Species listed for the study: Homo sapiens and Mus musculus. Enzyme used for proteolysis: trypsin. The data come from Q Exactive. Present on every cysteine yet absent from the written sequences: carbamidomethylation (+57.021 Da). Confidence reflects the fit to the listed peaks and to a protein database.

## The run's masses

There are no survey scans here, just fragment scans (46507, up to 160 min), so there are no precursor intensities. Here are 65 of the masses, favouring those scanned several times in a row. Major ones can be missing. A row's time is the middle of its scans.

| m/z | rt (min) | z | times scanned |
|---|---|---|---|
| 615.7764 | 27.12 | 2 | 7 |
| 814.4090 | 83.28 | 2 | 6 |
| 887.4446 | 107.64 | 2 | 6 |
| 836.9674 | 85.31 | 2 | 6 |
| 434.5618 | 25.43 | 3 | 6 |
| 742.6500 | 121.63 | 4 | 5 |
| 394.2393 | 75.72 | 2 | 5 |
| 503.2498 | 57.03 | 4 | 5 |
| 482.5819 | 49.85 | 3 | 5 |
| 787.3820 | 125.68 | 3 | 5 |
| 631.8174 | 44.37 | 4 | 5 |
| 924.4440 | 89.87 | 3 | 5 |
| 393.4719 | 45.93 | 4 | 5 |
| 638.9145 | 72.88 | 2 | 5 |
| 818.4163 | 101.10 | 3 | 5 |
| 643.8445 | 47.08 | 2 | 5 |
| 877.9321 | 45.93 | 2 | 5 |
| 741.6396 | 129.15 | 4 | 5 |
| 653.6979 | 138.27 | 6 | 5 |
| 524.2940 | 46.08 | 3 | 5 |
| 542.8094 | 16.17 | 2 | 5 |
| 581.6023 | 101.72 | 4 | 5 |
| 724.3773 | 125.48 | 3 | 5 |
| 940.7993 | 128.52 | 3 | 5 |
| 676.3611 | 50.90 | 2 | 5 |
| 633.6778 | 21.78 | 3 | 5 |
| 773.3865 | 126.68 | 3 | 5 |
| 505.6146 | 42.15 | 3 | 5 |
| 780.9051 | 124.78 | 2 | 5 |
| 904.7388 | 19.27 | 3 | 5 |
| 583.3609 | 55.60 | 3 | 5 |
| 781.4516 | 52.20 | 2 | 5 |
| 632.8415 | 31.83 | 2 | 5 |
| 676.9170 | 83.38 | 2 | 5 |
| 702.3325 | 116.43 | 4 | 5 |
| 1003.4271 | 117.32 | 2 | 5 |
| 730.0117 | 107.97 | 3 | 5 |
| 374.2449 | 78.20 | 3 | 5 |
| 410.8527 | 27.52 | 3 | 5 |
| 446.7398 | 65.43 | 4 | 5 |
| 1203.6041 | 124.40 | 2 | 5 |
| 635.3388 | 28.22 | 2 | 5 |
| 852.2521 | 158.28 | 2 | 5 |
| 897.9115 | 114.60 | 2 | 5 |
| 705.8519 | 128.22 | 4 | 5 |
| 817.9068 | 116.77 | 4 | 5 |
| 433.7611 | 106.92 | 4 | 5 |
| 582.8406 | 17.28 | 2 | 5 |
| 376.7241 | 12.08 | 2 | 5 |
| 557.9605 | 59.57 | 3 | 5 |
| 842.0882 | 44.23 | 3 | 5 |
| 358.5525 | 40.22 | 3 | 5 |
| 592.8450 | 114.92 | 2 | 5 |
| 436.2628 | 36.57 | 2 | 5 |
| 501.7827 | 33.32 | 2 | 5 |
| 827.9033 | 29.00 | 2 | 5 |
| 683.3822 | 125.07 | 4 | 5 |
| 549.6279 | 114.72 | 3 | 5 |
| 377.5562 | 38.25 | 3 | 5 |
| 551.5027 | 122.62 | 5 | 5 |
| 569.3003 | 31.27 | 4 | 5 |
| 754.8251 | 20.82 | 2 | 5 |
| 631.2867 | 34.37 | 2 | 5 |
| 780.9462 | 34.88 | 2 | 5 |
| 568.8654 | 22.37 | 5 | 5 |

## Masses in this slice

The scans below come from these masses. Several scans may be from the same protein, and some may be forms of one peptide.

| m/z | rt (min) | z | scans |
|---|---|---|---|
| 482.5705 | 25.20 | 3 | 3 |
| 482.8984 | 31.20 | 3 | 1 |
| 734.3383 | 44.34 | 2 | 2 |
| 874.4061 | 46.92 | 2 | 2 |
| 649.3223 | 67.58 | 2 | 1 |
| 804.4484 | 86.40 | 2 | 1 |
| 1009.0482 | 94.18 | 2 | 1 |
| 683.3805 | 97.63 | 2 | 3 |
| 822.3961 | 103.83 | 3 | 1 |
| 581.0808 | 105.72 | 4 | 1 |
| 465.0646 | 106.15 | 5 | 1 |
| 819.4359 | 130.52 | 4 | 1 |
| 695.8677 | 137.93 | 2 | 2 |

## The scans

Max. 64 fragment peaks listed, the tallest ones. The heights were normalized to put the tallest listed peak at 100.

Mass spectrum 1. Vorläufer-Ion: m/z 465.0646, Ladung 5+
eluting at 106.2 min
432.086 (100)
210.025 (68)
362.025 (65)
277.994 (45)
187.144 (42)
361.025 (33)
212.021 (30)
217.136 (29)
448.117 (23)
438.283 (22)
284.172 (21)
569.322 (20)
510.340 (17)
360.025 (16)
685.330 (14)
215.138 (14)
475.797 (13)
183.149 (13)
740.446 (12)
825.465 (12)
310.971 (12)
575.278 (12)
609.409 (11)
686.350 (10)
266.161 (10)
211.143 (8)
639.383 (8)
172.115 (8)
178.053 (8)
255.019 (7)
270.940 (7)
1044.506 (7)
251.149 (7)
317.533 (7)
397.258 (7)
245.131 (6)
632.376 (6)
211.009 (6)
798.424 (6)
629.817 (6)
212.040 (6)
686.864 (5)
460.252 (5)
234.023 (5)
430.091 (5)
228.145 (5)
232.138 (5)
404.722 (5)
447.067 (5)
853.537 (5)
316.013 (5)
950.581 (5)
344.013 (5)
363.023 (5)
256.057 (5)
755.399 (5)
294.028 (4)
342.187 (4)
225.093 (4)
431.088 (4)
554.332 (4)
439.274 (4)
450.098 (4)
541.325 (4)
Peaks accounted for:
- 284.172: y(2) +HK
- 397.258: y(3) +I
- 510.340: y(4) +I
- 609.409: y(5) +V
- 740.446: y(6) +M
- 853.537: y(7) +L
- 950.581: y(8) +P
- 475.797: y(8) 2+
- 317.533: y(8) 3+
- 215.138: b(2) +TL
- 629.817: b(13) 2+
- 686.350: b(14) 2+ +L
- 266.161: y(2)-H2O
- 755.399: b(7)-NH3
- 187.144: a(2)
Suggested sequence: TLEDGKKEAAASGLPLMVIIHK
How sure: 90%

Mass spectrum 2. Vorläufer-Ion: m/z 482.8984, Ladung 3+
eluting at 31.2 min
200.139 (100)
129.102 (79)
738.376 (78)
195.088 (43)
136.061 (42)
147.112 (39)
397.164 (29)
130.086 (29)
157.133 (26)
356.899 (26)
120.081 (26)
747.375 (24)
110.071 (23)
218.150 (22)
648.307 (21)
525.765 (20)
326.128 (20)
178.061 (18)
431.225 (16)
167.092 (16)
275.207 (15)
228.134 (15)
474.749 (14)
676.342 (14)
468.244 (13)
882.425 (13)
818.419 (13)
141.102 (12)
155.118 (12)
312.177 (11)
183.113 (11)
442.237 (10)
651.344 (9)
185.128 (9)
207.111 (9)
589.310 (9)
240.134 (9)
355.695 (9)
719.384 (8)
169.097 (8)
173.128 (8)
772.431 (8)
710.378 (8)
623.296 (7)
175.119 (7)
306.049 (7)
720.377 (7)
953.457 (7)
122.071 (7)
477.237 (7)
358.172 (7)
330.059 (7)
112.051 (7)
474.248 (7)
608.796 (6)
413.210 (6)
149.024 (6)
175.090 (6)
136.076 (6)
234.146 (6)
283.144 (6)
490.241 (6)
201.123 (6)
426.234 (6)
Peaks accounted for:
- 147.112: y(1) +K
- 234.146: y(2) +S
- 468.244: y(4) +FS
- 710.378: y(6) +NK
- 355.695: y(6) 2+
- 413.210: y(7) 2+ +N[Deamidated]
- 882.425: y(8) +G
- 953.457: y(9) +A
- 477.237: y(9) 2+
- 525.765: y(10) 2+ +P
- 195.088: b(2) +GH
- 326.128: b(3) +M
- 397.164: b(4) +A
- 129.102: y(1)-H2O
- 130.086: y(1)-NH3
- 167.092: a(2)
- 240.134: internal APA
- 358.172: internal N[Deamidated]NK
- 110.071: Imm-H
- 120.081: Imm-F
Suggested sequence: GHMAPAGN[Deamidated]NKFSSK
How sure: 95%

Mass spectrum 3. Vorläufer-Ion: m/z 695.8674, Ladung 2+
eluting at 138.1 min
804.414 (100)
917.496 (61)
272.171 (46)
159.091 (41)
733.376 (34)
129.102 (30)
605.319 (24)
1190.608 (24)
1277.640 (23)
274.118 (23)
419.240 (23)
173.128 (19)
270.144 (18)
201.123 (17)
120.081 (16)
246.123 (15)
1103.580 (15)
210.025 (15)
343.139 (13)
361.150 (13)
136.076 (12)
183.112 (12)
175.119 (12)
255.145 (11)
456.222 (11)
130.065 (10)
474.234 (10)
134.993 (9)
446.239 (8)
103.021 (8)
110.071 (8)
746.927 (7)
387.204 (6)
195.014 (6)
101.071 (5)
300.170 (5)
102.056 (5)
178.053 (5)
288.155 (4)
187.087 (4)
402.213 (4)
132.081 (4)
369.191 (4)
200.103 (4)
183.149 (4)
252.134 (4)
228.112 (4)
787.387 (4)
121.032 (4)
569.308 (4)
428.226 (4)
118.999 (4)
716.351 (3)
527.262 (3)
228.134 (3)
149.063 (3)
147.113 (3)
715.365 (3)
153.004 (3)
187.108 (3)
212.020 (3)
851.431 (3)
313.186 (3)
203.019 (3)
Peaks accounted for: none
Suggested sequence: not identified

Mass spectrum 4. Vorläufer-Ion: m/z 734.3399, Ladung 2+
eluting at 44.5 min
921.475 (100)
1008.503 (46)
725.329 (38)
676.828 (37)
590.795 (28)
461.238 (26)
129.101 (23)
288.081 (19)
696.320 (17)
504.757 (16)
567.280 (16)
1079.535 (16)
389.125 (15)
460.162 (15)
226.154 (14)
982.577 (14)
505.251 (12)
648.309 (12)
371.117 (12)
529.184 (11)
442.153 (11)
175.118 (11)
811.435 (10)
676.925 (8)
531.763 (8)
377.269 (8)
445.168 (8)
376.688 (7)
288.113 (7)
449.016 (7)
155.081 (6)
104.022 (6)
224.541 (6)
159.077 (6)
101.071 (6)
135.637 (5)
Peaks accounted for:
- 175.118: y(1) +R
- 567.280: y(5)
- 696.320: y(6) +E
- 921.475: y(8) +PK
- 461.238: y(8) 2+
- 1008.503: y(9) +S
- 504.757: y(9) 2+
- 1079.535: y(10) +A
- 590.795: y(11) 2+ +T
- 648.309: y(12) 2+ +D
- 676.828: y(13) 2+ +G
- 288.081: b(3) +N[Deamidated]GD
- 389.125: b(4) +T
- 460.162: b(5) +A
- 531.763: y(10)-NH3 2+
- 371.117: b(4)-H2O
- 442.153: b(5)-H2O
- 529.184: b(6)-H2O
- 725.329: p-H2O 2+
- 159.077: internal AS
- 226.154: internal PK
Suggested sequence: N[Deamidated]GDTASPKEYTAGR
How sure: 99%

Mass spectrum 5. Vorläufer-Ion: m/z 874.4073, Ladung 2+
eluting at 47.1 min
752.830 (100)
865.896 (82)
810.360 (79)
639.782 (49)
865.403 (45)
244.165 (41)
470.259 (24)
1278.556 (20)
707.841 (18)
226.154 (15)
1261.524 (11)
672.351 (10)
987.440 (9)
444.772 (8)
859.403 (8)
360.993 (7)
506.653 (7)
Peaks accounted for:
- 244.165: y(2) +PK
- 470.259: y(4) +PE
- 987.440: y(8)
- 707.841: y(11) 2+ +RRD
- 1278.556: b(10)
- 639.782: b(10) 2+
- 752.830: b(12) 2+ +PE
- 226.154: y(2)-H2O
- 1261.524: b(10)-NH3
- 865.403: p-H2O 2+
- 865.896: p-NH3 2+
Suggested sequence: FGERRDEQMEPEPK
How sure: 90%

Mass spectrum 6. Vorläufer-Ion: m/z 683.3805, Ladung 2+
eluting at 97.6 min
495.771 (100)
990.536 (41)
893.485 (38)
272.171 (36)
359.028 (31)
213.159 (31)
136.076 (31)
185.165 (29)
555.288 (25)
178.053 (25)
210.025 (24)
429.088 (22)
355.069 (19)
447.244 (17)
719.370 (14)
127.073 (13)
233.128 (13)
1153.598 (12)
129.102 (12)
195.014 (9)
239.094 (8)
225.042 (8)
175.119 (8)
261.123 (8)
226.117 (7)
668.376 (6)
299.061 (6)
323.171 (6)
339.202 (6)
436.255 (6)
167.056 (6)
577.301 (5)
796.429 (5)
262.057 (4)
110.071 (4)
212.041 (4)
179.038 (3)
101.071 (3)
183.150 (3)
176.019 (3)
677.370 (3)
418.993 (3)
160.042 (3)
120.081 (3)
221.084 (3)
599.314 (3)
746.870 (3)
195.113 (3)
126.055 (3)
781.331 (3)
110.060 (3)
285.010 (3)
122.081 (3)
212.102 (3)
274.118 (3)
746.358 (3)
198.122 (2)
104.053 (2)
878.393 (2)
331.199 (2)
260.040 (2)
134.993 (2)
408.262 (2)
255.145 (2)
Peaks accounted for:
- 175.119: y(1) +R
- 272.171: y(2) +P
- 555.288: y(5) +PGE
- 668.376: y(6) +L
- 796.429: y(7) +Q
- 893.485: y(8) +P
- 447.244: y(8) 2+
- 990.536: y(9) +P
- 495.771: y(9) 2+
- 1153.598: y(10) +Y
- 577.301: y(10) 2+
- 213.159: b(2) +IV
- 255.145: y(2)-NH3
- 185.165: a(2)
- 195.113: internal PP
- 198.122: internal PQ-CO
- 226.117: internal PQ
- 233.128: internal YP-CO
- 261.123: internal YP
- 323.171: internal PPQ
- 339.202: internal PQL
- 436.255: internal PPQL
- 101.071: Imm-Q
- 136.076: Imm-Y
Suggested sequence: IVYPPQLPGEPR
How sure: 99%

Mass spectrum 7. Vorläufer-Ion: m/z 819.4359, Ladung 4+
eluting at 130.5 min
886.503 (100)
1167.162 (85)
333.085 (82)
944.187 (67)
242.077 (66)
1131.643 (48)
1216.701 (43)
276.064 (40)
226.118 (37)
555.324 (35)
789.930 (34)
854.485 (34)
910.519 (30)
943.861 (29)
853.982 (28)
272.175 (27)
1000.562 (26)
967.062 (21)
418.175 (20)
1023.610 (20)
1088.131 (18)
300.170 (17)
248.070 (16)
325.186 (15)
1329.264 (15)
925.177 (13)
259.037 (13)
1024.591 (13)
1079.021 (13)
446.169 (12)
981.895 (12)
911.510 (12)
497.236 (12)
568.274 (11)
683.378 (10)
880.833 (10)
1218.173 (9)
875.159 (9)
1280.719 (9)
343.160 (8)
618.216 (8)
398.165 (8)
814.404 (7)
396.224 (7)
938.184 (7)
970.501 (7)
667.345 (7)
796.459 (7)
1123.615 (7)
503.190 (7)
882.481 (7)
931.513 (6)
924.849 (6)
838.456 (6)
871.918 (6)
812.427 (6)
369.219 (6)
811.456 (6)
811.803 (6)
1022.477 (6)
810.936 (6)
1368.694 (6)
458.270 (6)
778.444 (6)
Peaks accounted for:
- 458.270: y(4)
- 555.324: y(5) +P
- 683.378: y(6) +Q
- 796.459: y(7) +L
- 789.930: y(14) 2+
- 853.982: y(15) 2+ +K
- 910.519: y(16) 2+ +L
- 967.062: y(17) 2+ +L
- 1023.610: y(18) 2+ +L
- 1088.131: y(19) 2+ +E
- 1131.643: y(20) 2+ +S
- 1167.162: y(21) 2+ +A
- 778.444: y(21) 3+
- 1216.701: y(22) 2+ +V
- 811.456: y(22) 3+
- 1280.719: y(23) 2+ +Q
- 1329.264: y(24) 2+ +P
- 886.503: y(24) 3+
- 924.849: y(25) 3+ +D
- 943.861: y(26) 3+ +G
- 1000.562: y(28) 3+ +GL
- 276.064: b(2) +DC
- 333.085: b(3) +G
- 446.169: b(4) +L
- 503.190: b(5) +G
- 618.216: b(6) +D
- 248.070: a(2)
- 418.175: a(4)
- 226.118: internal PQ
- 325.186: internal PQV
- 343.160: internal GLGD
- 396.224: internal PQVA
- 398.165: internal GDPQ
- 854.485: y(15) 2+ M+1
- 925.177: y(25) 3+ M+1
- 944.187: y(26) 3+ M+1
Suggested sequence: DCGLGDPQVASELLLKPREEATVLQPPVSR
How sure: 99%

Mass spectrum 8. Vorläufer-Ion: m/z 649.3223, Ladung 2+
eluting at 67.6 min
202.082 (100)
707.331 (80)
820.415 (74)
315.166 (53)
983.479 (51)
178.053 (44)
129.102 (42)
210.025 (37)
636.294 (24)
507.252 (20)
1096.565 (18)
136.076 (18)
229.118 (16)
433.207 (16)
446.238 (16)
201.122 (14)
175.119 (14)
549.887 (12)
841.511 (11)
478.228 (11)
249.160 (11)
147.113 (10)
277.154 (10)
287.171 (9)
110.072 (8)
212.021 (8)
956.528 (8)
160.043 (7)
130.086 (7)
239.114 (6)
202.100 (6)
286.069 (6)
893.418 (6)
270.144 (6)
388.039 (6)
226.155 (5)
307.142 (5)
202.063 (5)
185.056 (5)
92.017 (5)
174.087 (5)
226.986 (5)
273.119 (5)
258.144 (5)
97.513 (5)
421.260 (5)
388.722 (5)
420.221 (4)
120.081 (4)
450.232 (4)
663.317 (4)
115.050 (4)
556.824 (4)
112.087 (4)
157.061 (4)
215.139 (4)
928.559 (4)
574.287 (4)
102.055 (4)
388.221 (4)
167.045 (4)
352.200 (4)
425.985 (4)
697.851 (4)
Peaks accounted for:
- 175.119: y(1) +R
- 420.221: y(4) +TSG
- 507.252: y(5) +S
- 636.294: y(6) +E
- 707.331: y(7) +A
- 820.415: y(8) +I
- 983.479: y(9) +Y
- 1096.565: y(10) +L
- 202.082: b(2) +SN
- 315.166: b(3) +L
- 478.228: b(4) +Y
- 185.056: b(2)-NH3
- 574.287: b(5)-NH3
- 174.087: a(2)
- 287.171: a(3)
- 450.232: a(4)
- 249.160: internal LY-CO
- 277.154: internal LY
- 102.055: Imm-E
- 112.087: Imm-R-NH3
- 136.076: Imm-Y
Suggested sequence: SNLYIAESTSGR
How sure: 99%

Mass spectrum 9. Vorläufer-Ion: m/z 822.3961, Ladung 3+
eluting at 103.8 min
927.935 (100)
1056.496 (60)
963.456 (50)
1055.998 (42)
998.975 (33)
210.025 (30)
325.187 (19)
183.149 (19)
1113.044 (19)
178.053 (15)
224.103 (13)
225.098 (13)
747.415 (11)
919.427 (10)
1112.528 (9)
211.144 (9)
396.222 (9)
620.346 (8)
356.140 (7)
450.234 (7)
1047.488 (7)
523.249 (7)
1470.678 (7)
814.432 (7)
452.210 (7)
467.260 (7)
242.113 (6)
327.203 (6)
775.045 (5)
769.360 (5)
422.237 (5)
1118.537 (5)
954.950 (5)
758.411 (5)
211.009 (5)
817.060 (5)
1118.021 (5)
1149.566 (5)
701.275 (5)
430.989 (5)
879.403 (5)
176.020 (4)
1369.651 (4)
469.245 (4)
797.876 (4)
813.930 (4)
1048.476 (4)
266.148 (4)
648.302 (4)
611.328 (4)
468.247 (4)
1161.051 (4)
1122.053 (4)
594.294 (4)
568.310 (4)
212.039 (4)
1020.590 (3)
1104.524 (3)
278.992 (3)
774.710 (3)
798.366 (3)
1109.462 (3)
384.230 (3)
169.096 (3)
Peaks accounted for:
- 747.415: y(6)
- 648.302: y(11) 2+
- 769.360: y(13) 2+ +IE
- 797.876: y(14) 2+ +G
- 879.403: y(15) 2+ +Y
- 927.935: y(16) 2+ +P
- 963.456: y(17) 2+ +A
- 998.975: y(18) 2+ +A
- 1055.998: y(19) 2+ +N
- 1112.528: y(20) 2+ +L
- 1161.051: y(21) 2+ +P
- 242.113: b(3) +GSP
- 469.245: b(5) +LN
- 919.427: y(16)-NH3 2+
- 954.950: y(17)-NH3 2+
- 1047.488: y(19)-NH3 2+
- 224.103: b(3)-H2O
- 452.210: b(5)-NH3
- 523.249: b(6)-NH3
- 594.294: b(7)-NH3
- 169.096: internal AP
- 183.149: internal PL-CO
- 211.144: internal PL
- 325.187: internal PLN
- 396.222: internal PLNA
- 467.260: internal PLNAA
- 1056.496: y(19) 2+ M+1
Suggested sequence: GSPLNAAPYGIESMSQDTEVRSR
How sure: 99%

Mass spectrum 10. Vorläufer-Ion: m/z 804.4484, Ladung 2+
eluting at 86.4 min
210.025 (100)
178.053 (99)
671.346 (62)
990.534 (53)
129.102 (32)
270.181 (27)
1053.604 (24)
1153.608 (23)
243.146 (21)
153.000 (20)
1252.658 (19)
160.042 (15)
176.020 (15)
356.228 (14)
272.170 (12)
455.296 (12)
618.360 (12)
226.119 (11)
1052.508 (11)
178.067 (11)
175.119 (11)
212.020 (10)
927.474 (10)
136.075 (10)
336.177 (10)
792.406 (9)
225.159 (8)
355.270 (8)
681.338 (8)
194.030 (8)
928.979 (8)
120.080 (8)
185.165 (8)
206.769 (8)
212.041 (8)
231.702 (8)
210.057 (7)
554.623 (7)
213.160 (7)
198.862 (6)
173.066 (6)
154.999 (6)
Relative to scan 6, the neutral mass is about 242.14 Da heavier. Shared peaks include scan 6's y(1), y(2), y(9) and y(10). Moved by the same mass: that scan's b(2) to 455.296 (b(4) here).
Peaks accounted for:
- 175.119: y(1) +R
- 272.170: y(2) +P
- 990.534: y(9)
- 1153.608: y(10) +Y
- 1252.658: y(11) +V
- 243.146: b(2) +NK
- 356.228: b(3) +I
- 455.296: b(4) +V
- 618.360: b(5) +Y
- 1053.604: b(9)
- 226.119: b(2)-NH3
- 136.075: Imm-Y
Suggested sequence: NKIVYPPQLPGEPR
How sure: 99%

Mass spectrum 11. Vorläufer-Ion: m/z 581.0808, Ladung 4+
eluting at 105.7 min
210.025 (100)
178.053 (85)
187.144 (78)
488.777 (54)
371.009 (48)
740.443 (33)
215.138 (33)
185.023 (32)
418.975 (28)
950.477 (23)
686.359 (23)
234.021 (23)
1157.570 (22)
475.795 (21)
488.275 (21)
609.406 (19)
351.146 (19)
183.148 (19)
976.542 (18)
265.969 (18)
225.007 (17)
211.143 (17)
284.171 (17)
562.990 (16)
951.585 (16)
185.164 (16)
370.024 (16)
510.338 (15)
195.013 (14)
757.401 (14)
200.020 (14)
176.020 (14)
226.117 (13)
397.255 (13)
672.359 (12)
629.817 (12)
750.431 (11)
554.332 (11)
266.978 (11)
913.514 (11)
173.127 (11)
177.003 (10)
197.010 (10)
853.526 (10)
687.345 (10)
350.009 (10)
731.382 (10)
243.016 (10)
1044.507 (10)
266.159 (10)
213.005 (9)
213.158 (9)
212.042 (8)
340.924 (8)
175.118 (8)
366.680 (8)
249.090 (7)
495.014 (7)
The same neutral mass as scan 1, at another charge and at about the same time. The peaks in common include scan 1's b(14) 2+, y(2), y(3), y(4), y(5), y(6), y(7) and y(8) 2+.
Peaks accounted for:
- 284.171: y(2) +HK
- 397.255: y(3) +I
- 510.338: y(4) +I
- 609.406: y(5) +V
- 740.443: y(6) +M
- 853.526: y(7) +L
- 475.795: y(8) 2+ +P
- 215.138: b(2) +TL
- 629.817: b(13) 2+
- 686.359: b(14) 2+ +L
- 266.159: y(2)-H2O
- 187.144: a(2)
- 554.332: internal PLMVI
Suggested sequence: TLEDGKKEAAASGLPLMVIIHK
How sure: 90%

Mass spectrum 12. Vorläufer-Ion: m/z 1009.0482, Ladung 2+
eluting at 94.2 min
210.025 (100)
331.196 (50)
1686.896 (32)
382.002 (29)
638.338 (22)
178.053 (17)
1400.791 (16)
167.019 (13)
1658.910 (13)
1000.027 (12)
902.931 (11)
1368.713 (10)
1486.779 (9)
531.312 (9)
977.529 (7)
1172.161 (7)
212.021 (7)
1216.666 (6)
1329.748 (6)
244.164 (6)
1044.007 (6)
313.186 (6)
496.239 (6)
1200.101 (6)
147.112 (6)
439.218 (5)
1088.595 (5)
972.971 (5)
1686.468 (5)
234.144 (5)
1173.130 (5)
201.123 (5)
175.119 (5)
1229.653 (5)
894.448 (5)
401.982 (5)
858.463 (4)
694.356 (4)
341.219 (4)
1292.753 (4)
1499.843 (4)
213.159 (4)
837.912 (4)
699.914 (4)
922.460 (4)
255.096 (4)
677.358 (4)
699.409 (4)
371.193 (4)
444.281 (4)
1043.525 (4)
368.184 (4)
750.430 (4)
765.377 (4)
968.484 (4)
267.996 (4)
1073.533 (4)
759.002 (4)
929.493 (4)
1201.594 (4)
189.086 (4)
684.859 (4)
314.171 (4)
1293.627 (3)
Peaks accounted for:
- 147.112: y(1) +K
- 234.144: y(2) +S
- 331.196: y(3) +P
- 444.281: y(4) +L
- 531.312: y(5) +S
- 1088.595: y(11)
- 1216.666: y(12) +Q
- 1329.748: y(13) +L
- 1400.791: y(14) +A
- 1499.843: y(15) +V
- 750.430: y(15) 2+
- 858.463: y(17) 2+ +SE
- 189.086: b(2) +ST
- 929.493: b(9)
- 1073.533: b(11) +SG
- 1229.653: b(12) +R
- 694.356: b(14) 2+ +GT
- 1486.779: b(15) +V
- 1686.896: b(17) +SL
- 313.186: y(3)-H2O
- 314.171: y(3)-NH3
- 371.193: b(4)-H2O
- 1658.910: a(17)
Suggested sequence: STISEVALQSGRGTVSLPSK
How sure: 99%

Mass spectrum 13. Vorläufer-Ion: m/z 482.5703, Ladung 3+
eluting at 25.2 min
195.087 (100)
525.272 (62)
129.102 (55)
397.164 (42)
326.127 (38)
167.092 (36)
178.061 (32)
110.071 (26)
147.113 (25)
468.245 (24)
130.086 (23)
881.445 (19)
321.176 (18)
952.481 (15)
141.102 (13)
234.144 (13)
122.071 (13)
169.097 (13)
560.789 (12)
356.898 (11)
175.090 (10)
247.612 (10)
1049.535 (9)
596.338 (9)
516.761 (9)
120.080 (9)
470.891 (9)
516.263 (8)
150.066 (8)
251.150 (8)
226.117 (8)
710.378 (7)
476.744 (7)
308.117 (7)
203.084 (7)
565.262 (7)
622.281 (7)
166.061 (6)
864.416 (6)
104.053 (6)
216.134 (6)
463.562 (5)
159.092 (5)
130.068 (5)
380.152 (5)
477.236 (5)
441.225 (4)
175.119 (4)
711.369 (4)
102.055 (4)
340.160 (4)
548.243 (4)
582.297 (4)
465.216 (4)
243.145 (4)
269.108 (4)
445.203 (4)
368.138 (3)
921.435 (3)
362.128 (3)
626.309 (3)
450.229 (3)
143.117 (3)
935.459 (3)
Against scan 2, the neutral mass is about 0.98 Da lighter. Shared peaks include scan 2's b(2), b(3), b(4), y(1), y(2), y(4) and y(6). Shifted by that mass, divided by the ion's charge: scan 2's y(8) to 881.445, y(9) to 952.481, y(9) 2+ to 476.744, y(10) 2+ to 525.272.
Peaks accounted for:
- 147.113: y(1) +K
- 234.144: y(2) +S
- 321.176: y(3) +S
- 468.245: y(4) +F
- 596.338: y(5) +K
- 710.378: y(6) +N
- 881.445: y(8) +GN
- 441.225: y(8) 2+
- 952.481: y(9) +A
- 476.744: y(9) 2+
- 1049.535: y(10) +P
- 525.272: y(10) 2+
- 560.789: y(11) 2+ +A
- 626.309: y(12) 2+ +M
- 463.562: y(13) 3+ +H
- 195.087: b(2) +GH
- 326.127: b(3) +M
- 397.164: b(4) +A
- 247.612: b(5) 2+ +P
- 622.281: b(7) +AG
- 129.102: y(1)-H2O
- 130.086: y(1)-NH3
- 216.134: y(2)-H2O
- 450.229: y(4)-H2O
- 864.416: y(8)-NH3
- 935.459: y(9)-NH3
- 516.263: y(10)-H2O 2+
- 516.761: y(10)-NH3 2+
- 308.117: b(3)-H2O
- 167.092: a(2)
- 141.102: internal AP-CO
- 169.097: internal AP
- 175.090: internal MA-CO
- 203.084: internal MA
- 226.117: internal PAG
- 243.145: internal NK
- 269.108: internal HM
- 340.160: internal PAGN
- 582.297: internal PAGNNK
- 104.053: Imm-M
- 110.071: Imm-H
- 120.080: Imm-F
Suggested sequence: GHMAPAGNNKFSSK
How sure: 99%

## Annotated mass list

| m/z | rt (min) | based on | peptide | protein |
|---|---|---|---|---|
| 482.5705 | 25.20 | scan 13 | GHMAPAGNNKFSSK | EXOG |
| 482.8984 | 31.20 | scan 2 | GHMAPAGN[Deamidated]NKFSSK | EXOG |
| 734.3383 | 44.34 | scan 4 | N[Deamidated]GDTASPKEYTAGR | P4HB |
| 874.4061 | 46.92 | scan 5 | FGERRDEQMEPEPK | PTCD1 |
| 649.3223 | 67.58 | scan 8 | SNLYIAESTSGR | MRPL22 |
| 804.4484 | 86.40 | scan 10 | NKIVYPPQLPGEPR | MRPL22 |
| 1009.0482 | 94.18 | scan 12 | STISEVALQSGRGTVSLPSK | COX15 |
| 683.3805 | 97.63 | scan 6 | IVYPPQLPGEPR | MRPL22 |
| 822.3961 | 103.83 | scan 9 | GSPLNAAPYGIESMSQDTEVRSR | PTPN1 |
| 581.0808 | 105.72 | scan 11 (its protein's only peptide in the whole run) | TLEDGKKEAAASGLPLMVIIHK | TXNDC12 (rests on one peptide) |
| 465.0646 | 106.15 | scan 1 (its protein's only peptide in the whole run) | TLEDGKKEAAASGLPLMVIIHK | TXNDC12 (rests on one peptide) |
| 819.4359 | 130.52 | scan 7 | DCGLGDPQVASELLLKPREEATVLQPPVSR | PTCD1 |
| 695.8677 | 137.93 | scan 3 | not assigned | - |

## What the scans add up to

- Scans 5 and 7: 2 peptides of Pentatricopeptide repeat-containing protein 1, mitochondrial (PTCD1, O75127). These scans cover residues 114-127 and 331-360 of its 700 residues.
- Scans 6, 8 and 10: 3 peptides of Large ribosomal subunit protein uL22m (MRPL22, Q9NWU5). These scans cover residues 49-62 and 132-143 of its 206 residues.